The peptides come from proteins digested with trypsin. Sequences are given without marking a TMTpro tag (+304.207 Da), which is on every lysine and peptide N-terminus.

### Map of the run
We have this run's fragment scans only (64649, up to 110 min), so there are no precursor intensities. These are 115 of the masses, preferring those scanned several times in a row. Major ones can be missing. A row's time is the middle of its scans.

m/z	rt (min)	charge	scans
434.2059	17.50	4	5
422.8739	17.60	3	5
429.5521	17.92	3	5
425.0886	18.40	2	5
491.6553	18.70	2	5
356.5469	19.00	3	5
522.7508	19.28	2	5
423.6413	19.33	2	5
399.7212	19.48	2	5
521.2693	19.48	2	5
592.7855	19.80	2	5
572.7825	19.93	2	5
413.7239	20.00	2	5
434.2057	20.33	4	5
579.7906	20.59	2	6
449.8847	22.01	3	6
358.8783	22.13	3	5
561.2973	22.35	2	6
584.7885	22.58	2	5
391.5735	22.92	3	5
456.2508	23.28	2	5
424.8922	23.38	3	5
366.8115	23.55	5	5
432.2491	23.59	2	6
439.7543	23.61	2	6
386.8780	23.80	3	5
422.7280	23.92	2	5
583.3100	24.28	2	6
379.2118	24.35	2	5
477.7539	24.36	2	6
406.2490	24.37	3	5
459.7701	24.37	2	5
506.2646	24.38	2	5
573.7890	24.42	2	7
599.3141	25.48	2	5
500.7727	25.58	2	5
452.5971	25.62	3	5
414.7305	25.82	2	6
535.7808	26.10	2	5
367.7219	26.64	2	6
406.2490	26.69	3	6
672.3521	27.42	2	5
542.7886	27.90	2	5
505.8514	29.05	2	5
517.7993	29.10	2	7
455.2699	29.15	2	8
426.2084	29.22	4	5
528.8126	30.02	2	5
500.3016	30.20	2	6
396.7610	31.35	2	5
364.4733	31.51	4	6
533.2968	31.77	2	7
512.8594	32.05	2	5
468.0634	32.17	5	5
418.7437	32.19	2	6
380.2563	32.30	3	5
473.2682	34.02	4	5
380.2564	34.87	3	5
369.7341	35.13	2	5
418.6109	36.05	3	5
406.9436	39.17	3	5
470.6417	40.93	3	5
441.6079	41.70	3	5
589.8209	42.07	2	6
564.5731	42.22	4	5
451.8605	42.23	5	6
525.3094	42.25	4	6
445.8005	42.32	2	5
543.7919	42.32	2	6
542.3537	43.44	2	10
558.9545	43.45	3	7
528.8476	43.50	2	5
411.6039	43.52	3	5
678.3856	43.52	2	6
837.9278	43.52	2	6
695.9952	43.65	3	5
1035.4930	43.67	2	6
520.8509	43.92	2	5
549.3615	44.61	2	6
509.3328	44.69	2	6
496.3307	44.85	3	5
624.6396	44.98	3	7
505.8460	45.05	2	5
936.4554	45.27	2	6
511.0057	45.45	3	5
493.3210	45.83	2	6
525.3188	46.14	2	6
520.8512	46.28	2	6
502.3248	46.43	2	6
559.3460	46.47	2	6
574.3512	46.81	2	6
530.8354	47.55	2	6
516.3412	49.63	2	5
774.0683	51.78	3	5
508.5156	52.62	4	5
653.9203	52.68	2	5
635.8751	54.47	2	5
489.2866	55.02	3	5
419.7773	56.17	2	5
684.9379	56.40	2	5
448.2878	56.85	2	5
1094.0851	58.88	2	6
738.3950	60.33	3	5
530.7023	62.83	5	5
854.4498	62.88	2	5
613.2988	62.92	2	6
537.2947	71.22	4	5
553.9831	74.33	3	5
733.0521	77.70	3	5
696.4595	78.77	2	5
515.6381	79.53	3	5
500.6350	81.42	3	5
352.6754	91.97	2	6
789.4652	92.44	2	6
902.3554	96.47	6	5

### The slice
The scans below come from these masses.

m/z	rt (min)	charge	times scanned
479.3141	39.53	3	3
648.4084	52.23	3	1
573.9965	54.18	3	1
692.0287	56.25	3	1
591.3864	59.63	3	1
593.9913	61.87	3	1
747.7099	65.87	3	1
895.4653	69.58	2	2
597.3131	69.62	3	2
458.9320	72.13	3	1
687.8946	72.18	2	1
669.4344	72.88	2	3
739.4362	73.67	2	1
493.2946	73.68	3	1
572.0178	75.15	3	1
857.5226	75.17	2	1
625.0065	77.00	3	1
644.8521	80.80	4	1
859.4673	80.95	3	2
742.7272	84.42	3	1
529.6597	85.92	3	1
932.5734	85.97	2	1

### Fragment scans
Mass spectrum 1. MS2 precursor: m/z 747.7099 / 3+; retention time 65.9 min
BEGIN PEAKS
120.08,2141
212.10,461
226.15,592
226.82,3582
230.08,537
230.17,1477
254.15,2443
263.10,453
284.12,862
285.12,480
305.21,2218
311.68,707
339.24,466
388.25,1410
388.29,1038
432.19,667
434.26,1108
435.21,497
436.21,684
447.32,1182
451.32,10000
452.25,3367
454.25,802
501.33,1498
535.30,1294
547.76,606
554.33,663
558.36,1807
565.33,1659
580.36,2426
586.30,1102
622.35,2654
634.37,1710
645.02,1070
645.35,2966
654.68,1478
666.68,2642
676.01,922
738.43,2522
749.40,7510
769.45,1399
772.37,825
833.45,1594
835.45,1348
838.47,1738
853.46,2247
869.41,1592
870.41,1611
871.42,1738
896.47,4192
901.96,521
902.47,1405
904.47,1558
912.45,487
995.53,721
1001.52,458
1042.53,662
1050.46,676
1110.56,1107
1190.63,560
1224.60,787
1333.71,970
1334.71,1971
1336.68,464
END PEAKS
Annotated peaks: 120.08 (F immonium) | 305.21 (tag ion) | 434.26 (b1) | 451.32 (y1) | 535.30 (b2) | 580.36 (y2) | 634.37 (b3) | 738.43 (y4) | 749.40 (b4) | 835.45 (y5-H2O) | 853.46 (y5) | 896.47 (b5) | 995.53 (b6) | 1110.56 (b7) | 1224.60 (b8)
Likeliest peptide: ETVDFVDNYDGTEK picked at isotope +1
Confidence: 98%

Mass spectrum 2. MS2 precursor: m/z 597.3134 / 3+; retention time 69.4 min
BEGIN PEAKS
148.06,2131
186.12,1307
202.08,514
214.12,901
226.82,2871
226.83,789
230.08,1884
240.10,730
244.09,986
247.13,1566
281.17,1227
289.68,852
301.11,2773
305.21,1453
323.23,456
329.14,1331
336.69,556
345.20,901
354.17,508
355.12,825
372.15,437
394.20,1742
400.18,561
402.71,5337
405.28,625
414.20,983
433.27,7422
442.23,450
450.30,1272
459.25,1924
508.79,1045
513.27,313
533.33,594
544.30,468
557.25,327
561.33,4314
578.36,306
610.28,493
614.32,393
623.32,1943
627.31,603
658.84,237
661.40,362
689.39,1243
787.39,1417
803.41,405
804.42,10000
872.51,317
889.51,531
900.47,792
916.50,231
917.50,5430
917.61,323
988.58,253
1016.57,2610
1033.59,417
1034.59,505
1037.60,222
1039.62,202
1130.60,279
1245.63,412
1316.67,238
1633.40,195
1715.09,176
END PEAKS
Annotated peaks: 148.06 (y1) | 186.12 (VN-CO internal) | 202.08 (ND-CO internal) | 214.12 (VN internal) | 230.08 (ND internal) | 244.09 (QD internal) | 247.13 (y2) | 301.11 (NDA internal) | 305.21 (tag ion) | 329.14 (VND internal) | 372.15 (QQD internal) | 400.18 (VNDA internal) | 405.28 (a1) | 414.20 (NDAL internal) | 433.27 (b1) | 442.23 (DLVN internal) | 533.33 (a2) | 544.30 (b2-NH3) | 561.33 (b2) | 661.40 (a3) | 689.39 (b3) | 787.39 (b4-NH3) | 804.42 (b4) | 889.51 (a5) | 900.47 (b5-NH3) | 917.50 (b5) | 988.58 (a6) | 1016.57 (b6) | 1130.60 (b7) | 1245.63 (b8) | 1316.67 (b9)
Likeliest peptide: QQQDLVNDALNVE
Confidence: 99%

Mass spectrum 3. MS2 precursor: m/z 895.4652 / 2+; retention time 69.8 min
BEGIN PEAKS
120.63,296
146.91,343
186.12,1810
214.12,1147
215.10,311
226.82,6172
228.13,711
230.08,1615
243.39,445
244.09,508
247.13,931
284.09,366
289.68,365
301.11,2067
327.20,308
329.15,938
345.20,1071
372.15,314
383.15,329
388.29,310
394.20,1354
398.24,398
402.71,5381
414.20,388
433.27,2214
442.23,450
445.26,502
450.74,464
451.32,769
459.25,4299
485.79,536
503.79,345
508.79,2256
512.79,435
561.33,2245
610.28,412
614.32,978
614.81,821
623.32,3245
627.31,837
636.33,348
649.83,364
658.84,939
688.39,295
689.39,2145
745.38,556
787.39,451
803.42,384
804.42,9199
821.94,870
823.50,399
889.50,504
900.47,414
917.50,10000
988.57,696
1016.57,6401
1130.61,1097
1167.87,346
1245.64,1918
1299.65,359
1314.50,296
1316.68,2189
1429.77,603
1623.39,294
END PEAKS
The same neutral mass as scan 2, at another charge and at about the same time. Shared peaks include that scan's b3, b4, b5, b6, b7, b8, b9 and y2.
Annotated peaks: 186.12 (VN-CO internal) | 214.12 (VN internal) | 228.13 (LN internal) | 230.08 (ND internal) | 244.09 (QD internal) | 247.13 (y2) | 301.11 (NDA internal) | 327.20 (LVN internal) | 329.15 (VND internal) | 372.15 (QQD internal) | 398.24 (ALNV internal) | 414.20 (NDAL internal) | 433.27 (b1) | 442.23 (DLVN internal) | 561.33 (b2) | 689.39 (b3) | 787.39 (b4-NH3) | 804.42 (b4) | 889.50 (a5) | 900.47 (b5-NH3) | 917.50 (b5) | 988.57 (a6) | 1016.57 (b6) | 1130.61 (b7) | 1245.64 (b8) | 1299.65 (b9-NH3) | 1316.68 (b9) | 1429.77 (b10)
Likeliest peptide: QQQDLVNDALNVE
Confidence: 99%

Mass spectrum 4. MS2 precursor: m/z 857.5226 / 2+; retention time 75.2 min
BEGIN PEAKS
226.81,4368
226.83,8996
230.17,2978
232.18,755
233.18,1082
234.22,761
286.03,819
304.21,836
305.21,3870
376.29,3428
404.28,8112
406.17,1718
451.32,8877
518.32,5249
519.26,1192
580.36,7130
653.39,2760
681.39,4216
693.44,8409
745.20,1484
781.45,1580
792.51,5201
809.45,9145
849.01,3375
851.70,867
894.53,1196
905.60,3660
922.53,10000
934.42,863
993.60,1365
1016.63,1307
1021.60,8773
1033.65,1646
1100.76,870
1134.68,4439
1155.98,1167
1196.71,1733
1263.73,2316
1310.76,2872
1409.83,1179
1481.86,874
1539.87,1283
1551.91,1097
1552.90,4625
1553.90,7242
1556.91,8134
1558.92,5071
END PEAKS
Annotated peaks: 305.21 (tag ion) | 376.29 (a1) | 404.28 (b1) | 406.17 (NYQ internal) | 451.32 (y1) | 518.32 (b2) | 519.26 (NYQL internal) | 580.36 (y2) | 653.39 (a3) | 681.39 (b3) | 693.44 (y3) | 781.45 (a4) | 792.51 (y4) | 809.45 (b4) | 849.01 (p-NH3++) | 894.53 (a5) | 905.60 (y5) | 922.53 (b5) | 993.60 (a6) | 1016.63 (y6-NH3) | 1021.60 (b6) | 1033.65 (y6) | 1134.68 (b7) | 1196.71 (y7) | 1263.73 (b8) | 1310.76 (y8)
Likeliest peptide: VNYQLVLEK
Confidence: 99%

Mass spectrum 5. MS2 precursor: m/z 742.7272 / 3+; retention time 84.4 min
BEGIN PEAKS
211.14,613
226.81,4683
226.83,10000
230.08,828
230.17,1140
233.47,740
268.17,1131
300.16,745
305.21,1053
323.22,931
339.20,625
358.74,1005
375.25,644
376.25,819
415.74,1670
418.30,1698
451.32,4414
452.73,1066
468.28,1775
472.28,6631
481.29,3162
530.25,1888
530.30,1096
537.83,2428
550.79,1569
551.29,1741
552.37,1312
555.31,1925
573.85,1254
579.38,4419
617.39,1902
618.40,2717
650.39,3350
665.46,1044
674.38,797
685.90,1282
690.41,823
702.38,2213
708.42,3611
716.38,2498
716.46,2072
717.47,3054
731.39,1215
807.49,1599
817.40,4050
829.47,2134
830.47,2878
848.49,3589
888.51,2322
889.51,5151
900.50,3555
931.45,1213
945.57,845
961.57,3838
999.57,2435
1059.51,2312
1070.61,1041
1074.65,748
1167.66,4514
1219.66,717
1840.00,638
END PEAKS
Annotated peaks: 268.17 (PAV internal) | 305.21 (tag ion) | 339.20 (PAVA internal) | 468.28 (b1) | 530.30 (y4) | 555.31 (b2) | 674.38 (a3) | 702.38 (b3) | 716.38 (y5) | 817.40 (b4) | 829.47 (y6) | 900.50 (y7) | 931.45 (b5) | 999.57 (y8) | 1059.51 (b6) | 1070.61 (y9) | 1167.66 (y10)
Likeliest peptide: YSFDNQPAVALWNLQR
Confidence: 99%

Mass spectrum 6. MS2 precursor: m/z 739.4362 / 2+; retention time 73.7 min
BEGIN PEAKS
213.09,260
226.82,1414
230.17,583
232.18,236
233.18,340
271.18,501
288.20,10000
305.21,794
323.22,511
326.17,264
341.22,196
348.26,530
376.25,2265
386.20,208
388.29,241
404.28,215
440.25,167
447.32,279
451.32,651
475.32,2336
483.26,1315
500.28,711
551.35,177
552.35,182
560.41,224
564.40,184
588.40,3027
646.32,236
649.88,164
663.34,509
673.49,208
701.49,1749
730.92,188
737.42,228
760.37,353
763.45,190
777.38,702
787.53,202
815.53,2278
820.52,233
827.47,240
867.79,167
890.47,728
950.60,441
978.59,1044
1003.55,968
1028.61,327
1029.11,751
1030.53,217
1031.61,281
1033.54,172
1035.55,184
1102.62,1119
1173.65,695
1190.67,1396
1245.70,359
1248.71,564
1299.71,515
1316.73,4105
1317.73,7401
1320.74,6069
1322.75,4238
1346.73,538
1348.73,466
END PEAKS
Annotated peaks: 213.09 (PD internal) | 271.18 (y2-NH3) | 288.20 (y2) | 305.21 (tag ion) | 326.17 (PDL internal) | 341.22 (LIN internal) | 348.26 (a1) | 376.25 (b1) | 386.20 (y3-NH3) | 447.32 (a2) | 475.32 (b2) | 483.26 (y4-NH3) | 500.28 (y4) | 560.41 (a3) | 588.40 (b3) | 646.32 (y5-NH3) | 663.34 (y5) | 673.49 (a4) | 701.49 (b4) | 730.92 (p-NH3++) | 760.37 (y6-NH3) | 777.38 (y6) | 787.53 (a5) | 815.53 (b5) | 890.47 (y7) | 950.60 (a6) | 978.59 (b6) | 1003.55 (y8) | 1102.62 (y9) | 1173.65 (b8-NH3) | 1190.67 (b8)
Likeliest peptide: AVLINYPDLR
Confidence: 99%

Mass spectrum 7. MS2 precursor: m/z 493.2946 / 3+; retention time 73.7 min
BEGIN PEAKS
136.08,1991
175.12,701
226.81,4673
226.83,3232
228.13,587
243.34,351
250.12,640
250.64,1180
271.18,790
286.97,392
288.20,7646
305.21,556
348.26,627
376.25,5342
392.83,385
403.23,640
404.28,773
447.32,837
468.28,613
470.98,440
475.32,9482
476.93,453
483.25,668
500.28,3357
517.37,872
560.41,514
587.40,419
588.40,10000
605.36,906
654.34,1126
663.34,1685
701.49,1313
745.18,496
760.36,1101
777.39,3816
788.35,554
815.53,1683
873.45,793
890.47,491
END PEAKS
The same neutral mass as scan 6, at another charge and at about the same time. Shared peaks include that scan's b3, b4, b5, y2, y4, y5, y6 and y7.
Annotated peaks: 136.08 (Y immonium) | 175.12 (y1) | 228.13 (IN internal) | 250.64 (y4++) | 271.18 (y2-NH3) | 288.20 (y2) | 305.21 (tag ion) | 348.26 (a1) | 376.25 (b1) | 403.23 (y3) | 447.32 (a2) | 475.32 (b2) | 483.25 (y4-NH3) | 500.28 (y4) | 560.41 (a3) | 588.40 (b3) | 663.34 (y5) | 701.49 (b4) | 760.36 (y6-NH3) | 777.39 (y6) | 815.53 (b5) | 873.45 (y7-NH3) | 890.47 (y7)
Likeliest peptide: AVLINYPDLR
Confidence: 99%

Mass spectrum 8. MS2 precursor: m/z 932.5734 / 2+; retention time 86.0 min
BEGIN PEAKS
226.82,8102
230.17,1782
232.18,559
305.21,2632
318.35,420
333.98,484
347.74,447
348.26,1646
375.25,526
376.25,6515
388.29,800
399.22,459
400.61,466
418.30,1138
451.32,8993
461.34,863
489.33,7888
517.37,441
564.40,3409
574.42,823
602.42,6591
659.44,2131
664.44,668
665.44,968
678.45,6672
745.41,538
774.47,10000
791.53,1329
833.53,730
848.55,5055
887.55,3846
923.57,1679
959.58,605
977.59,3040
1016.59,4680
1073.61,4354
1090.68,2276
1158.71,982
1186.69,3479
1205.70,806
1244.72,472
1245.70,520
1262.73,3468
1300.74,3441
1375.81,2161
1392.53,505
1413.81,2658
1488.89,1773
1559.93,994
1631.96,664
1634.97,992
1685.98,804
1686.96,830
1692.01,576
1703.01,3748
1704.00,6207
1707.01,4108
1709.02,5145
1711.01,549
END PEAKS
Annotated peaks: 305.21 (tag ion) | 348.26 (a1) | 376.25 (b1) | 399.22 (LLGD internal) | 451.32 (y1) | 461.34 (a2) | 489.33 (b2) | 564.40 (y2) | 574.42 (a3) | 602.42 (b3) | 659.44 (b4) | 678.45 (y3) | 774.47 (b5) | 791.53 (y4) | 848.55 (y5) | 887.55 (b6) | 923.57 (p-H2O++) | 959.58 (y6-H2O) | 977.59 (y6) | 1016.59 (b7) | 1073.61 (b8) | 1090.68 (y7) | 1158.71 (a9) | 1186.69 (b9) | 1205.70 (y8) | 1244.72 (y9-H2O) | 1245.70 (y9-NH3) | 1262.73 (y9) | 1300.74 (b10) | 1375.81 (y10) | 1413.81 (b11) | 1488.89 (y11)
Likeliest peptide: ALLGDIEGINIK
Confidence: 99%

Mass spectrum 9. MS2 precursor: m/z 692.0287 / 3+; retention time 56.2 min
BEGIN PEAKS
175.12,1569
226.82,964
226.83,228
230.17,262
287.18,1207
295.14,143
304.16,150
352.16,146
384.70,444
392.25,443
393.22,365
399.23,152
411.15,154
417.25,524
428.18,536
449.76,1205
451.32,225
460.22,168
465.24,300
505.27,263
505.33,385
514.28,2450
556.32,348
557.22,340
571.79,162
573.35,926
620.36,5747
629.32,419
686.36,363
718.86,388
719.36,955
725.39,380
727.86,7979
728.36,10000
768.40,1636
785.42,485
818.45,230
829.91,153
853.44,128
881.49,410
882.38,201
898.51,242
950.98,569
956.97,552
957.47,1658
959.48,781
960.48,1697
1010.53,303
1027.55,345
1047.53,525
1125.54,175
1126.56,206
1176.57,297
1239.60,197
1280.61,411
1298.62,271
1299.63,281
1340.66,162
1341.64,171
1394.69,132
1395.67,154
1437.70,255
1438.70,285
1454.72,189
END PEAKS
Annotated peaks: 175.12 (y1) | 287.18 (y4++) | 304.16 (y2) | 384.70 (y6-NH3++) | 392.25 (b1) | 393.22 (y6++) | 399.23 (y3-H2O) | 417.25 (y3) | 428.18 (DPTN internal) | 449.76 (y7++) | 505.27 (y8-H2O++) | 505.33 (b2) | 514.28 (y8++) | 556.32 (y4-NH3) | 557.22 (PTNDE internal) | 571.79 (y9++) | 573.35 (y4) | 620.36 (b3) | 686.36 (p-NH3+++) | 718.86 (y12-H2O++) | 719.36 (y12-NH3++) | 727.86 (y12++) | 728.36 (y12++ 13C) | 768.40 (y6-NH3) | 785.42 (y6) | 818.45 (b5) | 881.49 (y7-NH3) | 898.51 (y7) | 1010.53 (y8-NH3) | 1027.55 (y8) | 1047.53 (b7) | 1125.54 (y9-NH3) | 1176.57 (b8) | 1239.60 (y10-NH3) | 1437.70 (y12-NH3) | 1438.70 (y12-NH3 13C) | 1454.72 (y12)
Likeliest peptide: SLDPTNDELPDRIER
Confidence: 99%

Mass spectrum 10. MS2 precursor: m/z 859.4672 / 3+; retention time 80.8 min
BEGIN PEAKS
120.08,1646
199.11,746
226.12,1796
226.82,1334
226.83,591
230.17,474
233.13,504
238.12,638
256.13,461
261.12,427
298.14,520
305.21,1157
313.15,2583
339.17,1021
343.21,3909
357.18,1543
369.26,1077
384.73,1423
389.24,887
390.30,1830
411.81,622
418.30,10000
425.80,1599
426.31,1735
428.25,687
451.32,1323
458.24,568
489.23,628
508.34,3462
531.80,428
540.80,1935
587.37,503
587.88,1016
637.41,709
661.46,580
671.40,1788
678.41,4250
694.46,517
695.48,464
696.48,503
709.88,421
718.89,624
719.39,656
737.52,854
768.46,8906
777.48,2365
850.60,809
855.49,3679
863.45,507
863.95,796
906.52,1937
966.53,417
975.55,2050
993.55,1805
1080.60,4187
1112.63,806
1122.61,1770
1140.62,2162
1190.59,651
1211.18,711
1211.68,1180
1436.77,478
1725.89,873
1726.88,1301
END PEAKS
Annotated peaks: 120.08 (F immonium) | 199.11 (PT internal) | 226.12 (PQ internal) | 233.13 (PY-CO internal) | 238.12 (PTG-H2O internal) | 256.13 (PTG internal) | 261.12 (PY internal) | 305.21 (tag ion) | 313.15 (PQS internal) | 357.18 (PTGT internal) | 384.73 (y4++) | 390.30 (a1) | 418.30 (b1) | 428.25 (y5++) | 451.32 (y1) | 489.23 (PYVE internal) | 508.34 (y2) | 531.80 (y7-H2O++) | 540.80 (y7++) | 671.40 (y3) | 678.41 (b3) | 709.88 (y11-H2O++) | 718.89 (y11++) | 719.39 (y11++ 13C) | 768.46 (y4) | 777.48 (b4) | 855.49 (y5) | 906.52 (b5) | 966.53 (y6-NH3) | 975.55 (b6-H2O) | 993.55 (b6) | 1080.60 (y7) | 1112.63 (a7) | 1122.61 (b7-H2O) | 1140.62 (b7) | 1436.77 (y11)
Likeliest peptide: IPYVESFPTGTPQSPYGK
Confidence: 99%

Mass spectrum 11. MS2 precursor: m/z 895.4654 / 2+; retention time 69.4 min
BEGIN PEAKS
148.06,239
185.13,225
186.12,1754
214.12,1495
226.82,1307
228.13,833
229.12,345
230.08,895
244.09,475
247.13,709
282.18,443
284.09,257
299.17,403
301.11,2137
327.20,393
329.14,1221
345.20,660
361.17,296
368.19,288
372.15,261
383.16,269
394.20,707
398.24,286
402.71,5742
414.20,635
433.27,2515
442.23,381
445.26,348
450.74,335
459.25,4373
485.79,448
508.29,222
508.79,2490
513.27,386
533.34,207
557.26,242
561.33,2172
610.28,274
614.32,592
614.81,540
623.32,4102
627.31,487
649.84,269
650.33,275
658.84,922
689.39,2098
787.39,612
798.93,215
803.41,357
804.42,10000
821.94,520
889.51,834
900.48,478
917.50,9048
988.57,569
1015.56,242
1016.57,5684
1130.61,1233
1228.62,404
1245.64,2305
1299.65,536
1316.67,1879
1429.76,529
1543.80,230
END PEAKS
Same precursor as scan 3 and at about the same time. The peaks in common include that scan's b4, b5, b6, b7, b8, b9, b10 and y2.
Annotated peaks: 148.06 (y1) | 185.13 (AL internal) | 186.12 (VN-CO internal) | 214.12 (VN internal) | 228.13 (LN internal) | 229.12 (y2-H2O) | 230.08 (ND internal) | 244.09 (QD internal) | 247.13 (y2) | 299.17 (ALN internal) | 301.11 (NDA internal) | 327.20 (LVN internal) | 329.14 (VND internal) | 361.17 (y3) | 372.15 (QQD internal) | 398.24 (ALNV internal) | 414.20 (NDAL internal) | 433.27 (b1) | 442.23 (DLVN internal) | 533.34 (a2) | 561.33 (b2) | 689.39 (b3) | 787.39 (b4-NH3) | 804.42 (b4) | 889.51 (a5) | 900.48 (b5-NH3) | 917.50 (b5) | 988.57 (a6) | 1016.57 (b6) | 1130.61 (b7) | 1228.62 (b8-NH3) | 1245.64 (b8) | 1299.65 (b9-NH3) | 1316.67 (b9) | 1429.76 (b10) | 1543.80 (b11)
Likeliest peptide: QQQDLVNDALNVE
Confidence: 99%

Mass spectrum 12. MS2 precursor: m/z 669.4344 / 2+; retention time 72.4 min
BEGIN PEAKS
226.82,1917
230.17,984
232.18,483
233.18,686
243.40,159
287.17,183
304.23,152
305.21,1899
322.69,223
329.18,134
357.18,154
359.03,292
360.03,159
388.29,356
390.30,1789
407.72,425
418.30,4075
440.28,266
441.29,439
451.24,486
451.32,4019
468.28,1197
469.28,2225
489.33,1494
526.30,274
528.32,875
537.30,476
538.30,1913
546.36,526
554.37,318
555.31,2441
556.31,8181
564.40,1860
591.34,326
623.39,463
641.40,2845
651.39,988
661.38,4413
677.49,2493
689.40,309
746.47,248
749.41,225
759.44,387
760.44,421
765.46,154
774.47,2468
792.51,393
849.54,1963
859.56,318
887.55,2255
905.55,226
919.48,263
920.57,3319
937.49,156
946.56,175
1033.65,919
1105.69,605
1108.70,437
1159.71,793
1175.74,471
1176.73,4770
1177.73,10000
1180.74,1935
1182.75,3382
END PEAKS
Annotated peaks: 305.21 (tag ion) | 357.18 (AGDL internal) | 390.30 (a1) | 418.30 (b1) | 451.32 (y1) | 489.33 (b2) | 546.36 (b3) | 564.40 (y2) | 661.38 (b4) | 677.49 (y3) | 746.47 (a5) | 774.47 (b5) | 792.51 (y4) | 849.54 (y5) | 859.56 (a6) | 887.55 (b6) | 920.57 (y6)
Likeliest peptide: IAGDLLK
Confidence: 99%

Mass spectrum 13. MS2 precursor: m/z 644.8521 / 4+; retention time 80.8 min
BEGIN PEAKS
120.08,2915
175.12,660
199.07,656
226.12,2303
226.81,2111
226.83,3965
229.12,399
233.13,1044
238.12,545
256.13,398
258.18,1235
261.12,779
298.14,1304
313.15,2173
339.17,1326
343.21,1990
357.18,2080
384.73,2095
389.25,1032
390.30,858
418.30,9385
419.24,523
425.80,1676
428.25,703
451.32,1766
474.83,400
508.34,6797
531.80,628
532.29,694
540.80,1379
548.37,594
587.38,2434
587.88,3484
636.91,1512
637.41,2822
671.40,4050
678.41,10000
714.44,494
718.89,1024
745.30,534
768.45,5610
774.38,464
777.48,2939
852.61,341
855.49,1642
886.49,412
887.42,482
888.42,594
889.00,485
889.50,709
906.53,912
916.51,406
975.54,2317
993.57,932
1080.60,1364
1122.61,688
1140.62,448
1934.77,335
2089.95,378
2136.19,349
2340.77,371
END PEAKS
Same neutral mass as scan 10, in a different charge state and at about the same time. The peaks in common include scan 10's y3, y4, y4++, y5, y5++, y7, y7++ and y11++.
Annotated peaks: 120.08 (F immonium) | 226.12 (PQ internal) | 229.12 (VE internal) | 233.13 (PY-CO internal) | 238.12 (PTG-H2O internal) | 256.13 (PTG internal) | 261.12 (PY internal) | 313.15 (PQS internal) | 357.18 (PTGT internal) | 384.73 (y4++) | 390.30 (a1) | 418.30 (b1) | 419.24 (y5-H2O++) | 428.25 (y5++) | 451.32 (y1) | 508.34 (y2) | 531.80 (y7-H2O++) | 532.29 (y7-NH3++) | 540.80 (y7++) | 671.40 (y3) | 678.41 (b3) | 718.89 (y11++) | 768.45 (y4) | 777.48 (b4) | 855.49 (y5) | 906.53 (b5) | 975.54 (b6-H2O) | 1080.60 (y7) | 1122.61 (b7-H2O) | 1140.62 (b7)
Likeliest peptide: IPYVESFPTGTPQSPYGK
Confidence: 99%

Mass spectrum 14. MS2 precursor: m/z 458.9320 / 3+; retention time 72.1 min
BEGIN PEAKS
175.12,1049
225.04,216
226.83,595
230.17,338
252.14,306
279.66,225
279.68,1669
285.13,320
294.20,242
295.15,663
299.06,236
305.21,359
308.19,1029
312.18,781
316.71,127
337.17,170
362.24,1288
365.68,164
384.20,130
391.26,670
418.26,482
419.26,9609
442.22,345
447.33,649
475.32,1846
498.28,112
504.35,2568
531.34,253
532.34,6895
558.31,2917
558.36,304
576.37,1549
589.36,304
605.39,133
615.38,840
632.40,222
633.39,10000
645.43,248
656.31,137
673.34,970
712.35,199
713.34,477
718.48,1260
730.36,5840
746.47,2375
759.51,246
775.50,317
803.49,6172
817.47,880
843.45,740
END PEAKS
Annotated peaks: 175.12 (y1) | 279.66 (y4++) | 285.13 (FH internal) | 295.15 (y2-NH3) | 305.21 (tag ion) | 312.18 (y2) | 337.17 (y5++) | 365.68 (y6++) | 384.20 (VFH internal) | 391.26 (a1) | 419.26 (b1) | 442.22 (y3-NH3) | 504.35 (a2) | 532.34 (b2) | 558.31 (y4) | 645.43 (b3) | 656.31 (y5-NH3) | 673.34 (y5) | 712.35 (y6-H2O) | 713.34 (y6-NH3) | 730.36 (y6) | 817.47 (b5) | 843.45 (y7)
Likeliest peptide: NILGDVFHR
Confidence: 99%

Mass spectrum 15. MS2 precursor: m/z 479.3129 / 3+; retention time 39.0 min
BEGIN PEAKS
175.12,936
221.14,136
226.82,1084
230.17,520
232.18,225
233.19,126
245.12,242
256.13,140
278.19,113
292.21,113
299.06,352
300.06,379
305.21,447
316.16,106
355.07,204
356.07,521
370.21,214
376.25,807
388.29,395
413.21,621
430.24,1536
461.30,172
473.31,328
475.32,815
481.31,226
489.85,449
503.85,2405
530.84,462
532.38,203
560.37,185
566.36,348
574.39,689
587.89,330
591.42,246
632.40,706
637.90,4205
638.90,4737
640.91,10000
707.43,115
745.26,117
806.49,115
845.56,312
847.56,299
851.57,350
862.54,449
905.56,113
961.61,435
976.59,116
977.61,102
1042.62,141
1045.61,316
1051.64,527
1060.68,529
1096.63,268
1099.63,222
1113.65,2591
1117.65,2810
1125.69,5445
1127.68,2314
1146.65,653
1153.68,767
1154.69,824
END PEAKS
Annotated peaks: 175.12 (y1) | 245.12 (y2-NH3) | 305.21 (tag ion) | 316.16 (y3-NH3) | 376.25 (b1) | 413.21 (y4-NH3) | 430.24 (y4) | 473.31 (p-H2O+++) | 475.32 (b2) | 481.31 (y6++) | 503.85 (b4++) | 530.84 (y7++) | 574.39 (b3) | 587.89 (b6++) | 862.54 (y5) | 961.61 (y6) | 1060.68 (y7)
Likeliest peptide: AVVKPASR
Confidence: 99%

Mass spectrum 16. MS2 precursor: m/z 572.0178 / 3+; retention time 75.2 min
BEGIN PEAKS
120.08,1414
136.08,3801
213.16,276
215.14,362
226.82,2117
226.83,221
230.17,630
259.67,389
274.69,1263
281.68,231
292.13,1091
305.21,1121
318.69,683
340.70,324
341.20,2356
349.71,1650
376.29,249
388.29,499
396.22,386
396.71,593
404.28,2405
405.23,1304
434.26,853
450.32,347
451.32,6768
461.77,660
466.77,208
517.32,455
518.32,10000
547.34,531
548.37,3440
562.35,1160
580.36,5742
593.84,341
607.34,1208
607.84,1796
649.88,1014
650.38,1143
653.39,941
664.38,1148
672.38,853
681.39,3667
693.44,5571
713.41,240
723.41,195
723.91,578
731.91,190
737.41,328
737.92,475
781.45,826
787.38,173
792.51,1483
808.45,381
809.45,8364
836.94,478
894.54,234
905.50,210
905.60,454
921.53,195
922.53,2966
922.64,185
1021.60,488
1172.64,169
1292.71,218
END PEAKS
The same neutral mass as scan 4, at another charge and at about the same time. The peaks in common include scan 4's b4, b5, b6, y1, y2, y3, y4 and y5.
Annotated peaks: 136.08 (Y immonium) | 213.16 (LV internal) | 281.68 (y2-H2O++) | 292.13 (YQ internal) | 305.21 (tag ion) | 376.29 (a1) | 404.28 (b1) | 451.32 (y1) | 518.32 (b2) | 562.35 (y2-H2O) | 580.36 (y2) | 653.39 (a3) | 681.39 (b3) | 693.44 (y3) | 781.45 (a4) | 792.51 (y4) | 809.45 (b4) | 894.54 (a5) | 905.50 (b5-NH3) | 905.60 (y5) | 922.53 (b5) | 1021.60 (b6)
Likeliest peptide: VNYQLVLEK
Confidence: 99%

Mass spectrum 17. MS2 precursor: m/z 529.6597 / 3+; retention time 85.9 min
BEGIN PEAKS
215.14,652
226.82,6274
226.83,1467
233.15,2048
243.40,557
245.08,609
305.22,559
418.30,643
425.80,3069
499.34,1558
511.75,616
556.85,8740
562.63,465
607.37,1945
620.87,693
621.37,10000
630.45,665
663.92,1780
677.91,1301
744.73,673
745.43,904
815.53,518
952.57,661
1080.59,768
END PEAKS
Annotated peaks: 215.14 (y2-H2O) | 233.15 (y2) | 245.08 (DE internal) | 305.22 (tag ion) | 418.30 (b1) | 425.80 (b2++) | 499.34 (b3++) | 556.85 (b4++) | 621.37 (b5++) | 677.91 (b6++)
Likeliest peptide: LKFDELTL
Confidence: 90%
Also possible: LKFDELTI [5%]

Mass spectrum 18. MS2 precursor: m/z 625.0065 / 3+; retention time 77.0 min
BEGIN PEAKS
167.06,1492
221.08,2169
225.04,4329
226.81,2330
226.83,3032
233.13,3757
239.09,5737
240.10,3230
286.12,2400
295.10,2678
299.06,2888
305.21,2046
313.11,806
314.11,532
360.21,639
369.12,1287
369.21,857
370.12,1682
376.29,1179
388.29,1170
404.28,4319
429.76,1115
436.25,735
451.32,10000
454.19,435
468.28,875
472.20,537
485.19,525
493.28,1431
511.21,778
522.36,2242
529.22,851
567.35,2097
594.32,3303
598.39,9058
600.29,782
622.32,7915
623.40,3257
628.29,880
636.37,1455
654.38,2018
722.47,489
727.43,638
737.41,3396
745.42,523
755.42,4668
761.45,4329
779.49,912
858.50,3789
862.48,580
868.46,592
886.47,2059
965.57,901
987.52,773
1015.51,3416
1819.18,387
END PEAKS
Annotated peaks: 305.21 (tag ion) | 376.29 (a1) | 404.28 (b1) | 429.76 (y4++) | 451.32 (y1) | 567.35 (b2) | 598.39 (y2) | 636.37 (b3-H2O) | 654.38 (b3) | 727.43 (a4) | 737.41 (b4-H2O) | 755.42 (b4) | 761.45 (y3) | 858.50 (y4) | 868.46 (b5-H2O) | 886.47 (b5) | 1015.51 (b6)
Likeliest peptide: VYSTMEPYFK
Confidence: 99%

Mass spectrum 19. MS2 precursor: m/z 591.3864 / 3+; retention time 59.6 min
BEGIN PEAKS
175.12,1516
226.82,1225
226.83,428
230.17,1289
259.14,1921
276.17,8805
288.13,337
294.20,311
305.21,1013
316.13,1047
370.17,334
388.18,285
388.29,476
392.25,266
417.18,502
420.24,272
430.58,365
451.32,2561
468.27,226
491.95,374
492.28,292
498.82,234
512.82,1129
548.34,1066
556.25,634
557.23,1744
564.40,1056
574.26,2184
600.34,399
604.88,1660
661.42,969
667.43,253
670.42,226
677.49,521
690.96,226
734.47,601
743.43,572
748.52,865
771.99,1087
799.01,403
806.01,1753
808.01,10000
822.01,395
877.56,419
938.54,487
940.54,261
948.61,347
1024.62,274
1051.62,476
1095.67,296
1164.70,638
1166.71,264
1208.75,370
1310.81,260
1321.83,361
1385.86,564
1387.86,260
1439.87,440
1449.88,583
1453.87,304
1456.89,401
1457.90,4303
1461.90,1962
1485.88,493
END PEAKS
Annotated peaks: 305.21 (tag ion) | 451.32 (y1) | 512.82 (b4++) | 548.34 (b5++) | 564.40 (y2) | 604.88 (b6++) | 661.42 (b7++) | 677.49 (y3) | 748.52 (y4) | 1024.62 (b4) | 1095.67 (b5) | 1208.75 (b6) | 1321.83 (b7)
Likeliest peptide: KEASAILK
Confidence: 90%

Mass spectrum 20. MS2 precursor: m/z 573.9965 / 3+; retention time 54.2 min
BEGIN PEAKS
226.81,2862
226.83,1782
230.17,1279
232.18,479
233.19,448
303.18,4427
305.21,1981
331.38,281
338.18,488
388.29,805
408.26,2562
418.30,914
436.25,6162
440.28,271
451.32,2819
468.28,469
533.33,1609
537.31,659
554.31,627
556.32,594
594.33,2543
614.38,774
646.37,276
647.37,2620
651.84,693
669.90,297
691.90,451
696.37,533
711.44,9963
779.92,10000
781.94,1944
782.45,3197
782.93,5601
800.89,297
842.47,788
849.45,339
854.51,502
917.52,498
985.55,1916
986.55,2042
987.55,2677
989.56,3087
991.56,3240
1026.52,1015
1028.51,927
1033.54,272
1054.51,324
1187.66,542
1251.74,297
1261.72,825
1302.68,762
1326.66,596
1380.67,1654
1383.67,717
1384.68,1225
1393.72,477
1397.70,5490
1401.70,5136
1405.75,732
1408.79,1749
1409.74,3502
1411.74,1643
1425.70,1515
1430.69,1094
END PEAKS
Annotated peaks: 305.21 (tag ion) | 338.18 (y2) | 418.30 (b1) | 533.33 (b2) | 537.31 (y6++) | 594.33 (y7++) | 647.37 (b3) | 651.84 (y8++) | 691.90 (b7++) | 849.45 (b5) | 854.51 (y4-NH3) | 1187.66 (y7) | 1302.68 (y8)
Likeliest peptide: LDNMATKYR
Confidence: 90%

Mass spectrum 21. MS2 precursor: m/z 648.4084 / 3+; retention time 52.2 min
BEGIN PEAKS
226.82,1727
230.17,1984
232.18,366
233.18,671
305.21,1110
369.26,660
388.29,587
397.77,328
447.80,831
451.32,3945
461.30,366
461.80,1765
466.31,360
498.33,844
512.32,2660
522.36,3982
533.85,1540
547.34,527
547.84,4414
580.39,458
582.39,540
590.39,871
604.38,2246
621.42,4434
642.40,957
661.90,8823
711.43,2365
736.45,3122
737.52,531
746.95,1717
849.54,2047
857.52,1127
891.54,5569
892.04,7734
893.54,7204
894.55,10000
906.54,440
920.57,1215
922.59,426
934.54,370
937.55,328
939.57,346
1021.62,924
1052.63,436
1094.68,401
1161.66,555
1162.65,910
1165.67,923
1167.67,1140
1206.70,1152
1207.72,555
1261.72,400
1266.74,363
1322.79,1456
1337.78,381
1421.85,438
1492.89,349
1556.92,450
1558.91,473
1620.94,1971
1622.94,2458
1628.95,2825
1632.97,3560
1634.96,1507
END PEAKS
Annotated peaks: 305.21 (tag ion) | 369.26 (b1++) | 397.77 (b2++) | 451.32 (y1) | 461.80 (b3++) | 512.32 (b4++) | 522.36 (y2) | 547.84 (b5++) | 604.38 (b6++) | 621.42 (y3) | 642.40 (p-H2O+++) | 661.90 (b7++) | 711.43 (b8++) | 736.45 (y4) | 737.52 (b1) | 746.95 (b9++) | 849.54 (y5) | 920.57 (y6) | 922.59 (b3) | 1021.62 (y7) | 1094.68 (b5) | 1206.70 (y9) | 1322.79 (b7) | 1421.85 (b8) | 1492.89 (b9)
Likeliest peptide: KGQTALDVAK
Confidence: 99%

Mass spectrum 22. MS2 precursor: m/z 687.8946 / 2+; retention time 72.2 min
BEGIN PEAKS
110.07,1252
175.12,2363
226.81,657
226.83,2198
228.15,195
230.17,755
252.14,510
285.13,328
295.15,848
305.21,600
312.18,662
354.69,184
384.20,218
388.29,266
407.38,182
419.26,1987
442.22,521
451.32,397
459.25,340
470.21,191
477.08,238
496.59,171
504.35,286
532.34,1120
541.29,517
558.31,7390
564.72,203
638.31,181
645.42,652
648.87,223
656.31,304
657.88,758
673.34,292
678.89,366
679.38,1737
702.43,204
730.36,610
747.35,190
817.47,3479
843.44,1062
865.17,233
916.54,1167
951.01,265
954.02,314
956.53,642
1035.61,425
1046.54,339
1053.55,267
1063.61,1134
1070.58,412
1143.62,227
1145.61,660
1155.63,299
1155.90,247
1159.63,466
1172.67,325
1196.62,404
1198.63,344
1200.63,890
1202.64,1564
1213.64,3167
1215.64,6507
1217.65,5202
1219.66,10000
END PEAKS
The same neutral mass as scan 14, in a different charge state and at about the same time. Recurring here: scan 14's b3, b5, y1, y2, y4, y5, y6 and y7.
Annotated peaks: 110.07 (H immonium) | 175.12 (y1) | 285.13 (FH internal) | 295.15 (y2-NH3) | 305.21 (tag ion) | 312.18 (y2) | 384.20 (VFH internal) | 419.26 (b1) | 442.22 (y3-NH3) | 459.25 (y3) | 504.35 (a2) | 532.34 (b2) | 541.29 (y4-NH3) | 558.31 (y4) | 645.42 (b3) | 656.31 (y5-NH3) | 673.34 (y5) | 678.89 (p-H2O++) | 679.38 (p-NH3++) | 730.36 (y6) | 817.47 (b5) | 843.44 (y7) | 916.54 (b6) | 956.53 (y8) | 1035.61 (a7) | 1063.61 (b7)
Likeliest peptide: NILGDVFHR
Confidence: 99%

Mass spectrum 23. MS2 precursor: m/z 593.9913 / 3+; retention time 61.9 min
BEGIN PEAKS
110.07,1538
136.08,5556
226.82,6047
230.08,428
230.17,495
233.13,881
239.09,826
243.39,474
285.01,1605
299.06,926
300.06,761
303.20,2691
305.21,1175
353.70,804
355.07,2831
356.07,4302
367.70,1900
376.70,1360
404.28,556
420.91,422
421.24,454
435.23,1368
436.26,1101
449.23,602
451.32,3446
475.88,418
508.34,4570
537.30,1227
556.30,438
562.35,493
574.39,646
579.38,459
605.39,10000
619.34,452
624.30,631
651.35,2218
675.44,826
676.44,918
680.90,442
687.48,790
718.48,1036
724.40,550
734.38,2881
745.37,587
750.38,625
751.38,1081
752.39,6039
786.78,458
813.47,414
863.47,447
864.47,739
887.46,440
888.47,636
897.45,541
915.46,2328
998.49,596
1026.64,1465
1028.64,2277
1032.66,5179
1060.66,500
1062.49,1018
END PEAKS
Annotated peaks: 136.08 (Y immonium) | 303.20 (y3++) | 305.21 (tag ion) | 436.26 (b1) | 451.32 (y1) | 508.34 (y2) | 537.30 (b2) | 605.39 (y3) | 651.35 (b3) | 718.48 (y4) | 724.40 (a4) | 734.38 (b4-H2O) | 752.39 (b4) | 887.46 (a5) | 897.45 (b5-H2O) | 915.46 (b5) | 998.49 (b6-CH4SO) | 1062.49 (b6)
Likeliest peptide: MTNTYM[+15.9949]LPGK
Confidence: 99%

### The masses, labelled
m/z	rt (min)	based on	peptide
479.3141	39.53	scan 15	AVVKPASR
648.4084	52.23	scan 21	KGQTALDVAK
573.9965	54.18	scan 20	LDNMATKYR
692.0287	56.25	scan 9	SLDPTNDELPDRIER
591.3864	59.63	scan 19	KEASAILK
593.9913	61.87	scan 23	MTNTYM[+15.9949]LPGK
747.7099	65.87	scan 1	ETVDFVDNYDGTEK picked at isotope +1
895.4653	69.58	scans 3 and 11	QQQDLVNDALNVE
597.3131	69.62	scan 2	QQQDLVNDALNVE
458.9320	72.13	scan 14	NILGDVFHR
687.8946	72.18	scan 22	NILGDVFHR
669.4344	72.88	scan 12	IAGDLLK
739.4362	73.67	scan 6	AVLINYPDLR
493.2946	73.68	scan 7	AVLINYPDLR
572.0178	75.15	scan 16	VNYQLVLEK
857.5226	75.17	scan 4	VNYQLVLEK
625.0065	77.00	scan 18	VYSTMEPYFK
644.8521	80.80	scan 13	IPYVESFPTGTPQSPYGK
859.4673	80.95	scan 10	IPYVESFPTGTPQSPYGK
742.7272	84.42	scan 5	YSFDNQPAVALWNLQR
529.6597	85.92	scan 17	LKFDELTL
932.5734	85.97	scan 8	ALLGDIEGINIK